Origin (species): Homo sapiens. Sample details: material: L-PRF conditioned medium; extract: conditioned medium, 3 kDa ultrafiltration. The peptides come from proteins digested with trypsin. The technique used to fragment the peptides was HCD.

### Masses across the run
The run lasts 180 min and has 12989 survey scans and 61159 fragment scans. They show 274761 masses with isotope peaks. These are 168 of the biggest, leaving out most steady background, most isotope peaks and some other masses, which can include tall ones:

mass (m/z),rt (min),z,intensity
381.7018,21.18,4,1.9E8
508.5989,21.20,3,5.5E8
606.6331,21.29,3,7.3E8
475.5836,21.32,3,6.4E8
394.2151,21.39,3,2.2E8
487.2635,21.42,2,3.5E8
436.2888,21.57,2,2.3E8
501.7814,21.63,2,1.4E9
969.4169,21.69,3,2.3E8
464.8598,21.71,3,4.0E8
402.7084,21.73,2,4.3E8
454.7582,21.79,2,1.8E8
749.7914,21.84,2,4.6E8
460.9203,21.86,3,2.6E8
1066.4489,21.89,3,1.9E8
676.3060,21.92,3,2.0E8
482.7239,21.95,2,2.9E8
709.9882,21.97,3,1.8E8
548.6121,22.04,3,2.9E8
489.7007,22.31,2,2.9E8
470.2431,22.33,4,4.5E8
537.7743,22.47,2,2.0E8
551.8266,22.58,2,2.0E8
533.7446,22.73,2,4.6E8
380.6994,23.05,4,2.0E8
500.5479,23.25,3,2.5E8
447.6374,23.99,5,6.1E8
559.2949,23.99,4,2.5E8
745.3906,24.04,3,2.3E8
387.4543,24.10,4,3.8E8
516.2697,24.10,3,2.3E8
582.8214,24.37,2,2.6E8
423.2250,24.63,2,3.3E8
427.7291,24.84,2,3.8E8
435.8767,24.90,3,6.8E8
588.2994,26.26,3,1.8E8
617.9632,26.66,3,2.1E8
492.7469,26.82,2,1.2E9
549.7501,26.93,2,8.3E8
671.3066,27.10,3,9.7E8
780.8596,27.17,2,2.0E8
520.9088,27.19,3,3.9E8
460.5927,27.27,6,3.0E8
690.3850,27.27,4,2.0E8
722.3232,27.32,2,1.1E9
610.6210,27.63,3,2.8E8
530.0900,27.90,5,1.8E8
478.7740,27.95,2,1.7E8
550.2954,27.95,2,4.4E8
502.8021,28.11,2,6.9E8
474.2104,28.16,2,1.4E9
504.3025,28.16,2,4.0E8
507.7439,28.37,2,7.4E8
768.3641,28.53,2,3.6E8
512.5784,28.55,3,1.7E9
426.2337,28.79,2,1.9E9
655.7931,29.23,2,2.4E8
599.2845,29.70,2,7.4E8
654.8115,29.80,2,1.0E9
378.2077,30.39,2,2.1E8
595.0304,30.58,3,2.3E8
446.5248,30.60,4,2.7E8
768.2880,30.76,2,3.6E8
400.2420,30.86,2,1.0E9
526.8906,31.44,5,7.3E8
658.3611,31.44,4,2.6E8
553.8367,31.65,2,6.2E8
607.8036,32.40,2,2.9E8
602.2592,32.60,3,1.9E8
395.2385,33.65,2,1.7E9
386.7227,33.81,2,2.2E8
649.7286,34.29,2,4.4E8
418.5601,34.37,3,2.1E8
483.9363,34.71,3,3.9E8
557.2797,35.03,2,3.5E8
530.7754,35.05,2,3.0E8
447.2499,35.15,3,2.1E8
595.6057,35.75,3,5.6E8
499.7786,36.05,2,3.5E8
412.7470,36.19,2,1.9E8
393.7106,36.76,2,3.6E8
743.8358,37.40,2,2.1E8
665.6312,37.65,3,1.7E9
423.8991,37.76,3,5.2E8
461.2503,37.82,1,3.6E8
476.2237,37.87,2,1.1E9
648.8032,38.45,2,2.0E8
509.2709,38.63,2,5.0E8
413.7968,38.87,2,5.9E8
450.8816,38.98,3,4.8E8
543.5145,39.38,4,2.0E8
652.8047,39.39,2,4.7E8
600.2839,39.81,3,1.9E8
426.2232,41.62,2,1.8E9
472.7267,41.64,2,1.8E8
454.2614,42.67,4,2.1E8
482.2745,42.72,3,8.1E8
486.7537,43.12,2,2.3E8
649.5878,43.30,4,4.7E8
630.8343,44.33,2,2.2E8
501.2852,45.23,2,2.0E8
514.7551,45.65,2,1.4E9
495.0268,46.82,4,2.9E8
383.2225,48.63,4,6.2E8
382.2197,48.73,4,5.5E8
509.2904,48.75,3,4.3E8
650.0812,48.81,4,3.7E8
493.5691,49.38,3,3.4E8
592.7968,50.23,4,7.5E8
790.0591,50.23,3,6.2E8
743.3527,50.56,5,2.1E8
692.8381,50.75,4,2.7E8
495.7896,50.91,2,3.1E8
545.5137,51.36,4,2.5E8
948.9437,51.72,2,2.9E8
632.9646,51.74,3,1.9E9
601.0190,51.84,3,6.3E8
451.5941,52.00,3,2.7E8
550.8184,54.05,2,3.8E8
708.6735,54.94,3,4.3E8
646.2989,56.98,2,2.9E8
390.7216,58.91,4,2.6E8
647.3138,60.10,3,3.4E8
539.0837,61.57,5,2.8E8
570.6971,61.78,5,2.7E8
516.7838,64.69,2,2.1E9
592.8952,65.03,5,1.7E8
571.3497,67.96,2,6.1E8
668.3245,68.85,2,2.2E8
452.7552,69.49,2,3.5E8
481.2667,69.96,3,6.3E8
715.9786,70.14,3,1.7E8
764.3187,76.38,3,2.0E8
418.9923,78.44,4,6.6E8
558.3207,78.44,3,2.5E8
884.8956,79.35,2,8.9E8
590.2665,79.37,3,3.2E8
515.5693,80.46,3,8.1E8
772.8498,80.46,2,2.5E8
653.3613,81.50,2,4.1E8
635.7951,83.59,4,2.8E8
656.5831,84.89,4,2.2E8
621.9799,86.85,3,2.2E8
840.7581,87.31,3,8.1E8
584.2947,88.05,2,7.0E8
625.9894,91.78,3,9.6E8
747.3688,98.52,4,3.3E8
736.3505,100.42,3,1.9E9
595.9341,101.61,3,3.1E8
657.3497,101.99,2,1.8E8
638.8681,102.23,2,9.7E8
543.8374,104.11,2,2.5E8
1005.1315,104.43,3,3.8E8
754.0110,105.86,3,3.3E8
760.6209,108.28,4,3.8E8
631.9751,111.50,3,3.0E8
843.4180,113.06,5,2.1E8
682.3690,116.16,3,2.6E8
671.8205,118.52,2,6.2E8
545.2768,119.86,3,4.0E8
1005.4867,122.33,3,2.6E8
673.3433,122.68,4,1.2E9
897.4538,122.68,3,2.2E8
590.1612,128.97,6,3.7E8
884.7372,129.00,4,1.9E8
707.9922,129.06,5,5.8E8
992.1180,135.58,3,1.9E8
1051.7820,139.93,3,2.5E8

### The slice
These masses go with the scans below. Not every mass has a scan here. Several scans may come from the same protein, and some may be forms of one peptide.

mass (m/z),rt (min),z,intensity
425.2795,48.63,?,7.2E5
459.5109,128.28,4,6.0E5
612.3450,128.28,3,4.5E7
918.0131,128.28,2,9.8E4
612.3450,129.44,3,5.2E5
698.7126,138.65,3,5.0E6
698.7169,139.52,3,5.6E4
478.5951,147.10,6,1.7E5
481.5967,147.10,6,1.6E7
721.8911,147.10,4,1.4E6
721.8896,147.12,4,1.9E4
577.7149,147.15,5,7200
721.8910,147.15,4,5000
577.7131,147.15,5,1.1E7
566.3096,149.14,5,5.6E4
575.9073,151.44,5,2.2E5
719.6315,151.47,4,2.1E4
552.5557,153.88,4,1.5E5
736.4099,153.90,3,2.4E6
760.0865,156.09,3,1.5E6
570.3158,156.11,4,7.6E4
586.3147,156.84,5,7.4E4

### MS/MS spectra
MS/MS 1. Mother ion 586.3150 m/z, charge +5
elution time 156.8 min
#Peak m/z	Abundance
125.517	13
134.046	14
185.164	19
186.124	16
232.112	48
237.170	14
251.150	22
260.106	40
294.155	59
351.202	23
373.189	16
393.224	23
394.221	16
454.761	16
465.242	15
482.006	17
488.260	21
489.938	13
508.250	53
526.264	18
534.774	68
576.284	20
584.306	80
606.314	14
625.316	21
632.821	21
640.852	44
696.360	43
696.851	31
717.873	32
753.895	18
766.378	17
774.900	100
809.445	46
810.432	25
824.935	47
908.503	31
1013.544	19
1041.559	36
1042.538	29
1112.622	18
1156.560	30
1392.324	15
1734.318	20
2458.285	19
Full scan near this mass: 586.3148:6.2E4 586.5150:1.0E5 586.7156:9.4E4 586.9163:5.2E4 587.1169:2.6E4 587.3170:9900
Shortlist: {"[+43.0058]-LHVDPENFRLLGNVLVC[+57.0215]VLAHHFGK": 0.90}
Protein: Hemoglobin subunit beta (HBB, P68871) (or a close relative)
Ion assignments:
351.202 y3
488.260 y4
625.316 y5
696.360 y6
809.445 y7
908.503 y8
454.761 y8(2+)
534.774 y9(2+)
584.306 y10(2+)
640.852 y11(2+)
294.155 b2
393.224 b3
508.250 b4
576.284 b9(2+)
632.821 b10(2+)
717.873 b12(2+)
774.900 b13(2+)
186.124 y2-H2O
526.264 y9-NH3(2+)
766.378 b13-NH3(2+)
232.112 internal VC[+57.0215]-CO
260.106 internal VC[+57.0215]
373.189 internal LVC[+57.0215]

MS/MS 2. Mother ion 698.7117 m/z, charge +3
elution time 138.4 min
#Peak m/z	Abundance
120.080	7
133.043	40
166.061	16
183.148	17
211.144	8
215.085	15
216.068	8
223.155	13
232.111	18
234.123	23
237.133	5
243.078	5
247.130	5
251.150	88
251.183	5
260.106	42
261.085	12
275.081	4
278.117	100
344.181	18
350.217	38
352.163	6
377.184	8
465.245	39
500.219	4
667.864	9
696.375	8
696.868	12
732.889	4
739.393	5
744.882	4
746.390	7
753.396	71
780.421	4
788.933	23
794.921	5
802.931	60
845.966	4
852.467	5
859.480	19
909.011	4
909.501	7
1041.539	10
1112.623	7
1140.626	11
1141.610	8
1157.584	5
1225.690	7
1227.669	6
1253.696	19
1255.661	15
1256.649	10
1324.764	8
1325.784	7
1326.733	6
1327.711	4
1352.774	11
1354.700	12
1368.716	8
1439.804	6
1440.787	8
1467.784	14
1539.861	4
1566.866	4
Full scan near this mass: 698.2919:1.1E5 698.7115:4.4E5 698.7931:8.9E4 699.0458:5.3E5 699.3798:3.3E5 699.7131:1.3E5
Shortlist: {"LHVDPENFRLLGNVLVC[+57.0215]V": 0.99}
Protein: Hemoglobin subunit beta (HBB, P68871) (or a close relative)
Ion assignments:
278.117 y2
377.184 y3
251.150 b2
350.217 b3
465.245 b4
667.864 b11(2+)
696.375 b12(2+)
753.396 b13(2+)
802.931 b14(2+)
859.480 b15(2+)
909.011 b16(2+)
260.106 y2-H2O
744.882 b13-NH3(2+)
223.155 a2
237.133 internal HV
352.163 internal HVD
120.080 imm(F)
133.043 imm(C(cam))

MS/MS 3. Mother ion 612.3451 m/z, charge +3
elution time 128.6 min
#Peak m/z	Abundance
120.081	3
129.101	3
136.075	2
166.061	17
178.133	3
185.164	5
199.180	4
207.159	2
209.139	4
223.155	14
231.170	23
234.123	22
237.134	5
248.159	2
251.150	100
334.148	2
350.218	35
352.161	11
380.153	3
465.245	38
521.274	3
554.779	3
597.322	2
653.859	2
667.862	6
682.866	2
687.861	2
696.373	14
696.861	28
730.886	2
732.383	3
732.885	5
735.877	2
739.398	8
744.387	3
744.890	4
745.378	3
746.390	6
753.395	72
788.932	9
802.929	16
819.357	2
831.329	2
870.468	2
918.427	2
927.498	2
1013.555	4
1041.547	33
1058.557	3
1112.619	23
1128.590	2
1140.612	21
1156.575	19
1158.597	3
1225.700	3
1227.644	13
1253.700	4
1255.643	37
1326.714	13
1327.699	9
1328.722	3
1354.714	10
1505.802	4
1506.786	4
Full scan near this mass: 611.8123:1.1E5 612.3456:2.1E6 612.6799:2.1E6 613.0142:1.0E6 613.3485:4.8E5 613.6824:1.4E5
Against scan 2, the neutral mass is about 259.10 Da lighter. Recurring here: scan 2's b2, b3, b4, b11(2+), b12(2+), b13(2+) and b14(2+).
Shortlist: {"LHVDPENFRLLGNVLV": 0.99}
Protein: Hemoglobin subunit beta (HBB, P68871) (or a close relative)
Ion assignments:
231.170 y2
251.150 b2
350.218 b3
465.245 b4
554.779 b9(2+)
667.862 b11(2+)
696.373 b12(2+)
753.395 b13(2+)
802.929 b14(2+)
687.861 b12-NH3(2+)
744.387 b13-H2O(2+)
223.155 a2
209.139 internal HV-CO
237.134 internal HV
352.161 internal HVD
120.081 imm(F)
744.890 b13-H2O(2+) 13C

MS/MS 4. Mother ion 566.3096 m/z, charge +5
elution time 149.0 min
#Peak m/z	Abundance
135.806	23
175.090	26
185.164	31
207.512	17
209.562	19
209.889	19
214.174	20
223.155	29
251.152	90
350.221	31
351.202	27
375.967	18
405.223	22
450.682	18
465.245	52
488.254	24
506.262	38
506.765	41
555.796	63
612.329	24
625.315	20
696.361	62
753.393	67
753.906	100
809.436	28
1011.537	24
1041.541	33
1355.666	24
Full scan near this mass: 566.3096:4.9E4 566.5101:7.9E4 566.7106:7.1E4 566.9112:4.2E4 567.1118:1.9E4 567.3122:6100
Relative to scan 1, the neutral mass is about 100.03 Da lighter. Recurring here: that scan's y3, y4, y5, y6 and y7.
Shortlist: {"LHVDPENFRLLGNVLVCVLAHHFGK": 0.99}
Protein: Hemoglobin subunit beta (HBB, P68871) (or a close relative)
Ion assignments:
351.202 y3
488.254 y4
625.315 y5
696.361 y6
809.436 y7
405.223 y7(2+)
1011.537 y9
506.262 y9(2+)
555.796 y10(2+)
612.329 y11(2+)
251.152 b2
350.221 b3
465.245 b4
753.393 b13(2+)
223.155 a2
506.765 y9(2+) 13C

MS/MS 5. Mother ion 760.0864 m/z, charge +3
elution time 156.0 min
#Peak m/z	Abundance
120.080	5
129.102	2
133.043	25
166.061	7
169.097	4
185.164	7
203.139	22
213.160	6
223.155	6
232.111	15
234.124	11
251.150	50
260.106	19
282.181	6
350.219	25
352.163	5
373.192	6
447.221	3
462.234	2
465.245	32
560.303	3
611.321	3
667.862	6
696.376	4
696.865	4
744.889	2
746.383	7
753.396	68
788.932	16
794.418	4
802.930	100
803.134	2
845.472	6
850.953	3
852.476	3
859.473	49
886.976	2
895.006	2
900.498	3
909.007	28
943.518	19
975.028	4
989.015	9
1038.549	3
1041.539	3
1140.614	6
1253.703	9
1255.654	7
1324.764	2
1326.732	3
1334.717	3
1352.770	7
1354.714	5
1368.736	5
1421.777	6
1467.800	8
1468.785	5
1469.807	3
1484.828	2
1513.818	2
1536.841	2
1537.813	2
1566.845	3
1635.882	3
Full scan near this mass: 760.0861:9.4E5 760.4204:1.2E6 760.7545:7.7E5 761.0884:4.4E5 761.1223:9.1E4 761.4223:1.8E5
Compared with scan 2, this peptide measures about 184.12 Da heavier. Shared peaks include scan 2's b3, b4, b11(2+), b12(2+), b13(2+), b14(2+), b15(2+) and b16(2+). Shifted by that mass: that scan's y2 to 462.234 (y4 here).
Shortlist: {"LHVDPENFRLLGNVLVC[+57.0215]VLA": 0.99}
Protein: Hemoglobin subunit beta (HBB, P68871) (or a close relative)
Ion assignments:
203.139 y2
462.234 y4
251.150 b2
350.219 b3
465.245 b4
611.321 b10(2+)
1334.717 b11
667.862 b11(2+)
696.376 b12(2+)
753.396 b13(2+)
802.930 b14(2+)
859.473 b15(2+)
909.007 b16(2+)
989.015 b17(2+)
1038.549 b18(2+)
744.889 b13-NH3(2+)
794.418 b14-NH3(2+)
850.953 b15-NH3(2+)
900.498 b16-NH3(2+)
223.155 a2
185.164 internal VL-CO
213.160 internal VL
232.111 internal VC[+57.0215]-CO
260.106 internal VC[+57.0215]
352.163 internal HVD
373.192 internal LVC[+57.0215]
120.080 imm(F)
133.043 imm(C(cam))

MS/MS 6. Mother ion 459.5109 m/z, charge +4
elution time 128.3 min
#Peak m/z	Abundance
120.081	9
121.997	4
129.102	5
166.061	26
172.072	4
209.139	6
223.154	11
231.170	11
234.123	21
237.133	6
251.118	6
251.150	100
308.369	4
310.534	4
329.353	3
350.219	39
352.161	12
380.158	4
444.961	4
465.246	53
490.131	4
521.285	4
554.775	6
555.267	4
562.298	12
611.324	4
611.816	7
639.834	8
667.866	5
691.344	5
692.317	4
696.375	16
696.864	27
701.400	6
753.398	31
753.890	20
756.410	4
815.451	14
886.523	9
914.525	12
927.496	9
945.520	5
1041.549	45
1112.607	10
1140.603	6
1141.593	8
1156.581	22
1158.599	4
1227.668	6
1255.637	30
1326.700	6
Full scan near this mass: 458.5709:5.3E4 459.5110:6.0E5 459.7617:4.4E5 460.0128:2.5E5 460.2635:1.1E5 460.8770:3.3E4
The same neutral mass as scan 3, at another charge and at about the same time. The peaks in common include scan 3's b2, b3, b4, b9(2+), b11(2+), b12(2+), b13(2+) and y2.
Shortlist: {"LHVDPENFRLLGNVLV": 0.99}
Protein: Hemoglobin subunit beta (HBB, P68871) (or a close relative)
Ion assignments:
231.170 y2
251.150 b2
350.219 b3
465.246 b4
562.298 b5
691.344 b6
554.775 b9(2+)
611.324 b10(2+)
667.866 b11(2+)
696.375 b12(2+)
753.398 b13(2+)
223.154 a2
172.072 internal GN
209.139 internal HV-CO
237.133 internal HV
352.161 internal HVD
120.081 imm(F)

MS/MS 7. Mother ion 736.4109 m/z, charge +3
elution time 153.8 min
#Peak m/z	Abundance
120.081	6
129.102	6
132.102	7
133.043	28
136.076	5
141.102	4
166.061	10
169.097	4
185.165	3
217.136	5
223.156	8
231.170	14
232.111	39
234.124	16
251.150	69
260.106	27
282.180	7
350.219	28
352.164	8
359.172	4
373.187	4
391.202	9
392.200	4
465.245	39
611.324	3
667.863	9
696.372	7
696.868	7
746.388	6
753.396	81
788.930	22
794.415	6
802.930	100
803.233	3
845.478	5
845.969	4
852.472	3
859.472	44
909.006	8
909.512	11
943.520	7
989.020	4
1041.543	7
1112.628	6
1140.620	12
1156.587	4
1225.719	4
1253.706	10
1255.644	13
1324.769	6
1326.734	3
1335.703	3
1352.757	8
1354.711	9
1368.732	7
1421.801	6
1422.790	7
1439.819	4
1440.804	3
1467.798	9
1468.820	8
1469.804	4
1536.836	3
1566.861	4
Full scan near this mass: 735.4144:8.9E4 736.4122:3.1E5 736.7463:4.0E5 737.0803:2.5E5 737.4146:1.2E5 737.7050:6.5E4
Compared with scan 5, the neutral mass is about 71.03 Da lighter. The peaks in common include that scan's b10(2+), b11(2+), b12(2+), b13(2+), b14(2+), b15(2+), b16(2+) and b17(2+). Moved by the same mass: that scan's y4 to 391.202 (y3 here).
Shortlist: {"LHVDPENFRLLGNVLVC[+57.0215]VL": 0.90}
Protein: Hemoglobin subunit beta (HBB, P68871) (or a close relative)
Ion assignments:
132.102 y1
231.170 y2
391.202 y3
251.150 b2
350.219 b3
465.245 b4
611.324 b10(2+)
667.863 b11(2+)
696.372 b12(2+)
753.396 b13(2+)
802.930 b14(2+)
859.472 b15(2+)
909.006 b16(2+)
989.020 b17(2+)
373.187 y3-H2O
794.415 b14-NH3(2+)
223.156 a2
232.111 internal VC[+57.0215]-CO
260.106 internal VC[+57.0215]
352.164 internal HVD
359.172 internal VC[+57.0215]V
120.081 imm(F)
133.043 imm(C(cam))
696.868 b12(2+) 13C
909.512 b16(2+) 13C

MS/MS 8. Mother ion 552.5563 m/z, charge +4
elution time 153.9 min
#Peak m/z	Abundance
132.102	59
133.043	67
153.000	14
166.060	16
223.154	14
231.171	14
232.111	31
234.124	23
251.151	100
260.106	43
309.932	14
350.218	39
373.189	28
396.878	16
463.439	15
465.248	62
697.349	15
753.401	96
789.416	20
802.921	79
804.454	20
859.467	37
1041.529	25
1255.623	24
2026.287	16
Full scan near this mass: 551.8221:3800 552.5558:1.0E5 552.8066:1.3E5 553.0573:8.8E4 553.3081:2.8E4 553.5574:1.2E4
Same neutral mass as scan 7, in a different charge state and at about the same time. The peaks in common include that scan's b2, b3, b4, b13(2+), b14(2+), b15(2+), y1 and y2.
Shortlist: {"LHVDPENFRLLGNVLVC[+57.0215]VL": 0.90}
Protein: Hemoglobin subunit beta (HBB, P68871) (or a close relative)
Ion assignments:
132.102 y1
231.171 y2
251.151 b2
350.218 b3
465.248 b4
753.401 b13(2+)
802.921 b14(2+)
859.467 b15(2+)
373.189 y3-H2O
223.154 a2
232.111 internal VC[+57.0215]-CO
260.106 internal VC[+57.0215]
133.043 imm(C(cam))

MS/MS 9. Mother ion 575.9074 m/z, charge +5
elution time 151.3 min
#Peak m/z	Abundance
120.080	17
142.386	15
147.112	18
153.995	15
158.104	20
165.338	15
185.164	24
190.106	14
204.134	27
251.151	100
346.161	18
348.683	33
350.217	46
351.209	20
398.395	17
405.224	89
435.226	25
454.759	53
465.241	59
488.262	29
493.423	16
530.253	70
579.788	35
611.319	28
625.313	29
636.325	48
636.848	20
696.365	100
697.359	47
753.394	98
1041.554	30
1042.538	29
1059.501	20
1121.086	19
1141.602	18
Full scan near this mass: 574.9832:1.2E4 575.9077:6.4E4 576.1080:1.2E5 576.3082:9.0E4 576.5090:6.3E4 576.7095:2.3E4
Compared with scan 4, the neutral mass is about 47.99 Da heavier. Recurring here: scan 4's b3, b4, b13(2+), y3, y4, y5, y6 and y7(2+). Moved by the same mass, divided by the ion's charge: scan 4's y9(2+) to 530.253, y10(2+) to 579.788, y11(2+) to 636.325.
Shortlist: {"LHVDPENFRLLGNVLVC[+47.9847]VLAHHFGK": 0.85, "other": 0.15}
Protein: Hemoglobin subunit beta (HBB, P68871) (or a close relative)
Ion assignments:
147.112 y1
204.134 y2
351.209 y3
488.262 y4
625.313 y5
696.365 y6
348.683 y6(2+)
405.224 y7(2+)
454.759 y8(2+)
1059.501 y9
530.253 y9(2+)
579.788 y10(2+)
636.325 y11(2+)
251.151 b2
350.217 b3
465.241 b4
611.319 b10(2+)
753.394 b13(2+)
346.161 internal AHH
120.080 imm(F)

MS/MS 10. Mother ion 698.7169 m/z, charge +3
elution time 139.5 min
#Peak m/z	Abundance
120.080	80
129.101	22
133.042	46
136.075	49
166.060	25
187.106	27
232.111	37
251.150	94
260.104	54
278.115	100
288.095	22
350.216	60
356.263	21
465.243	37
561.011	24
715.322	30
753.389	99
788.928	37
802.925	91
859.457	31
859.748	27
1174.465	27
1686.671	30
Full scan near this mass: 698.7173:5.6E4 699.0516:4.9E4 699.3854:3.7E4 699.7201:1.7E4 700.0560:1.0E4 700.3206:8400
Same precursor as scan 2. Shared peaks include that scan's b2, b3, b4, b13(2+), b14(2+) and y2.
Shortlist: {"LHVDPENFRLLGNVLVC[+57.0215]V": 0.90}
Protein: Hemoglobin subunit beta (HBB, P68871) (or a close relative)
Ion assignments:
278.115 y2
251.150 b2
350.216 b3
465.243 b4
753.389 b13(2+)
802.925 b14(2+)
260.104 y2-H2O
120.080 imm(F)
133.042 imm(C(cam))

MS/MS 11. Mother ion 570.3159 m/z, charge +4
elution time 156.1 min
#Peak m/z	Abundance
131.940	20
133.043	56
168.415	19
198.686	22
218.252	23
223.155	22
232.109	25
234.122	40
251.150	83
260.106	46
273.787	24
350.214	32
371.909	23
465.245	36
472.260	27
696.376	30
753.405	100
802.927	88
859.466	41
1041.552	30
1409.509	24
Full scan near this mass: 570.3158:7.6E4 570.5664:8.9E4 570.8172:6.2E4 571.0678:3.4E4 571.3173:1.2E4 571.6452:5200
The same neutral mass as scan 5, at another charge and at about the same time. Recurring here: that scan's b2, b3, b4, b12(2+), b13(2+), b14(2+) and b15(2+).
Shortlist: {"LHVDPENFRLLGNVLVC[+57.0215]VLA": 0.90}
Protein: Hemoglobin subunit beta (HBB, P68871) (or a close relative)
Ion assignments:
251.150 b2
350.214 b3
465.245 b4
696.376 b12(2+)
753.405 b13(2+)
802.927 b14(2+)
859.466 b15(2+)
223.155 a2
232.109 internal VC[+57.0215]-CO
260.106 internal VC[+57.0215]
472.260 internal VLVC[+57.0215]
133.043 imm(C(cam))

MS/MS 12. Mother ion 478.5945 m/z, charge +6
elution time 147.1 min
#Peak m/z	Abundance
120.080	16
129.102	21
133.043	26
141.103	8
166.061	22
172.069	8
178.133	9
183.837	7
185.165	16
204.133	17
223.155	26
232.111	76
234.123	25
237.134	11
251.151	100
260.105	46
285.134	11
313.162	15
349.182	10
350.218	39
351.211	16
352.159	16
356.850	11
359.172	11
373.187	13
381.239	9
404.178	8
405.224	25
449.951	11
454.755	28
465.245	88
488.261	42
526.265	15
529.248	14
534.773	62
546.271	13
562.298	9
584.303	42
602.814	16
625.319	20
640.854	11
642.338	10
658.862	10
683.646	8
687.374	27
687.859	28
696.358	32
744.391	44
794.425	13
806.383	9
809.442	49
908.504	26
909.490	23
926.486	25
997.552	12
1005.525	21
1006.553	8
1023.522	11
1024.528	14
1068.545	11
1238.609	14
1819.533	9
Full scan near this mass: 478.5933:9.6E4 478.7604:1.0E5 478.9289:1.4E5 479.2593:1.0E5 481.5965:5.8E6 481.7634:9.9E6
Relative to scan 4, the neutral mass is about 39.01 Da heavier. Recurring here: scan 4's b2, b3, b4, y4, y5, y6, y7 and y7(2+).
Shortlist: {"LHVDPE[-18.0106]NFRLLGNVLVC[+57.0215]VLAHHFGK": 0.80, "other": 0.20}
Protein: Hemoglobin subunit beta (HBB, P68871) (or a close relative), if the peptide is right
Ion assignments:
204.133 y2
488.261 y4
625.319 y5
313.162 y5(2+)
696.358 y6
809.442 y7
405.224 y7(2+)
908.504 y8
454.755 y8(2+)
1068.545 y9
534.773 y9(2+)
356.850 y9(3+)
584.303 y10(2+)
640.854 y11(2+)
251.151 b2
350.218 b3
465.245 b4
562.298 b5
658.862 b11(2+)
687.374 b12(2+)
744.391 b13(2+)
129.102 y1-H2O
526.265 y9-NH3(2+)
223.155 a2
172.069 internal GN
232.111 internal VC[+57.0215]-CO
237.134 internal HV
260.105 internal VC[+57.0215]
285.134 internal HF
352.159 internal HVD
359.172 internal VC[+57.0215]V
373.187 internal LVC[+57.0215]
529.248 internal E[-18.0106]NFR
120.080 imm(F)
133.043 imm(C(cam))

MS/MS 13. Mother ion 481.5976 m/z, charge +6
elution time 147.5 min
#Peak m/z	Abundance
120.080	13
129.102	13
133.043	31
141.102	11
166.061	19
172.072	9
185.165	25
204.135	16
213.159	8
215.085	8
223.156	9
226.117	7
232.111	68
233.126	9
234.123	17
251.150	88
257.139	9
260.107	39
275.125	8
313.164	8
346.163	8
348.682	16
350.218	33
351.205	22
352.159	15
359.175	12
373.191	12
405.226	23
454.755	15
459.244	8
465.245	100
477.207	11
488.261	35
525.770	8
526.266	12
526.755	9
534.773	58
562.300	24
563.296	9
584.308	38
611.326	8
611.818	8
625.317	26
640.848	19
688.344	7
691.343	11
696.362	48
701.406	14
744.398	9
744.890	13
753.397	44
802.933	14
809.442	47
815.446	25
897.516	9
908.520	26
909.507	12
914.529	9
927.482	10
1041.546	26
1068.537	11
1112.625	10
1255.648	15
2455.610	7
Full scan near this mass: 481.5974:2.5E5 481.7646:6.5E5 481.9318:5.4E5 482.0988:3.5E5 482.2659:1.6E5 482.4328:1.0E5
Relative to scan 4, the neutral mass is about 57.03 Da heavier. Shared peaks include scan 4's b4, b13(2+), y3, y4, y5, y6, y7 and y7(2+). Shifted by that mass, divided by the ion's charge: that scan's y9(2+) to 534.773, y10(2+) to 584.308, y11(2+) to 640.848.
Shortlist: {"LHVDPENFRLLGNVLVC[+57.0215]VLAHHFGK": 0.99}
Protein: Hemoglobin subunit beta (HBB, P68871) (or a close relative)
Ion assignments:
204.135 y2
351.205 y3
488.261 y4
625.317 y5
313.164 y5(2+)
696.362 y6
348.682 y6(2+)
809.442 y7
405.226 y7(2+)
908.520 y8
454.755 y8(2+)
1068.537 y9
534.773 y9(2+)
584.308 y10(2+)
640.848 y11(2+)
251.150 b2
350.218 b3
465.245 b4
233.126 b4(2+)
562.300 b5
691.343 b6
611.326 b10(2+)
753.397 b13(2+)
802.933 b14(2+)
129.102 y1-H2O
526.266 y9-NH3(2+)
744.398 b13-H2O(2+)
744.890 b13-NH3(2+)
223.156 a2
172.072 internal GN
185.165 internal VL-CO
213.159 internal VL
232.111 internal VC[+57.0215]-CO
260.107 internal VC[+57.0215]
275.125 internal HH
346.163 internal AHH
352.159 internal HVD
359.175 internal VC[+57.0215]V
373.191 internal LVC[+57.0215]
459.244 internal LAHH
120.080 imm(F)
133.043 imm(C(cam))

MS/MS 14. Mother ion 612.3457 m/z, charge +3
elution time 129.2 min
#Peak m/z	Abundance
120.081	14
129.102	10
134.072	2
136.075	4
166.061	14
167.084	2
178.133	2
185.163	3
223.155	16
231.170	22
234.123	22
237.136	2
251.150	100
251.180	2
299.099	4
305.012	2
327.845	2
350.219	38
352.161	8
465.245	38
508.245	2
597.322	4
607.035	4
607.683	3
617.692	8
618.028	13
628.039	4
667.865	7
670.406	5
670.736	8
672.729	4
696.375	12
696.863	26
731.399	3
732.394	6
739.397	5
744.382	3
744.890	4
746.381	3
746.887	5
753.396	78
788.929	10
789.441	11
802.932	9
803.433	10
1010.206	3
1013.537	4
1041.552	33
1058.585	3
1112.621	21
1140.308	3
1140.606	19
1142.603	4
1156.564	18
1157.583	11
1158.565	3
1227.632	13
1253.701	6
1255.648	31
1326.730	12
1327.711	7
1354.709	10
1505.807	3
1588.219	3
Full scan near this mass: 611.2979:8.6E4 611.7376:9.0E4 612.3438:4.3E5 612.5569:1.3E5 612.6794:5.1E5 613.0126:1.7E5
Same neutral mass as scan 6, at another charge. The peaks in common include scan 6's b2, b3, b4, b11(2+), b12(2+), b13(2+) and y2.
Shortlist: {"LHVDPENFRLLGNVLV": 0.90}
Protein: Hemoglobin subunit beta (HBB, P68871) (or a close relative)
Ion assignments:
231.170 y2
251.150 b2
350.219 b3
465.245 b4
667.865 b11(2+)
696.375 b12(2+)
753.396 b13(2+)
802.932 b14(2+)
744.890 b13-NH3(2+)
223.155 a2
237.136 internal HV
352.161 internal HVD
120.081 imm(F)
803.433 b14(2+) 13C

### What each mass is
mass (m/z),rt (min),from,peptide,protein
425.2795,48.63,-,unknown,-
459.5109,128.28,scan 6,LHVDPENFRLLGNVLV,HBB (or a close relative)
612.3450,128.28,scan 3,LHVDPENFRLLGNVLV,HBB (or a close relative)
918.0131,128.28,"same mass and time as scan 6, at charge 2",LHVDPENFRLLGNVLV,HBB (or a close relative)
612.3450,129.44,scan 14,LHVDPENFRLLGNVLV,HBB (or a close relative)
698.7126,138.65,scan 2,LHVDPENFRLLGNVLVC[+57.0215]V,HBB (or a close relative)
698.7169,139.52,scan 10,LHVDPENFRLLGNVLVC[+57.0215]V,HBB (or a close relative)
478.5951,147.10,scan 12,LHVDPE[-18.0106]NFRLLGNVLVC[+57.0215]VLAHHFGK (uncertain),"HBB (or a close relative), if the peptide is right"
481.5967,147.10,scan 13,LHVDPENFRLLGNVLVC[+57.0215]VLAHHFGK,HBB (or a close relative)
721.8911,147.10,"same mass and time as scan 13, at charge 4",LHVDPENFRLLGNVLVC[+57.0215]VLAHHFGK,HBB (or a close relative)
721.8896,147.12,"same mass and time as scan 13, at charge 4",LHVDPENFRLLGNVLVC[+57.0215]VLAHHFGK,HBB (or a close relative)
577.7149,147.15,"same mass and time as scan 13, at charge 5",LHVDPENFRLLGNVLVC[+57.0215]VLAHHFGK,HBB (or a close relative)
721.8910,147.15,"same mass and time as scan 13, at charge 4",LHVDPENFRLLGNVLVC[+57.0215]VLAHHFGK,HBB (or a close relative)
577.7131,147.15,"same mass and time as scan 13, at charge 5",LHVDPENFRLLGNVLVC[+57.0215]VLAHHFGK,HBB (or a close relative)
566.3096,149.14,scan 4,LHVDPENFRLLGNVLVCVLAHHFGK,HBB (or a close relative)
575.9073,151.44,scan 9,LHVDPENFRLLGNVLVC[+47.9847]VLAHHFGK,HBB (or a close relative)
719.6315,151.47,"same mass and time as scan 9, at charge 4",LHVDPENFRLLGNVLVC[+47.9847]VLAHHFGK,HBB (or a close relative)
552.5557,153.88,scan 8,LHVDPENFRLLGNVLVC[+57.0215]VL,HBB (or a close relative)
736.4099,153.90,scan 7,LHVDPENFRLLGNVLVC[+57.0215]VL,HBB (or a close relative)
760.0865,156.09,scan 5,LHVDPENFRLLGNVLVC[+57.0215]VLA,HBB (or a close relative)
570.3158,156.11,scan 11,LHVDPENFRLLGNVLVC[+57.0215]VLA,HBB (or a close relative)
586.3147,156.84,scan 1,[+43.0058]-LHVDPENFRLLGNVLVC[+57.0215]VLAHHFGK,HBB (or a close relative)

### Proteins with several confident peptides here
- Scans 1, 2, 3, 4, 5, 6, 7, 8, 9, 10, 11, 13 and 14: 5 peptides of Hemoglobin subunit beta (HBB, P68871). These scans cover residues 97-121 of its 147 residues. 4 of the peptides could also come from a close relative. Scan 12 may belong here too.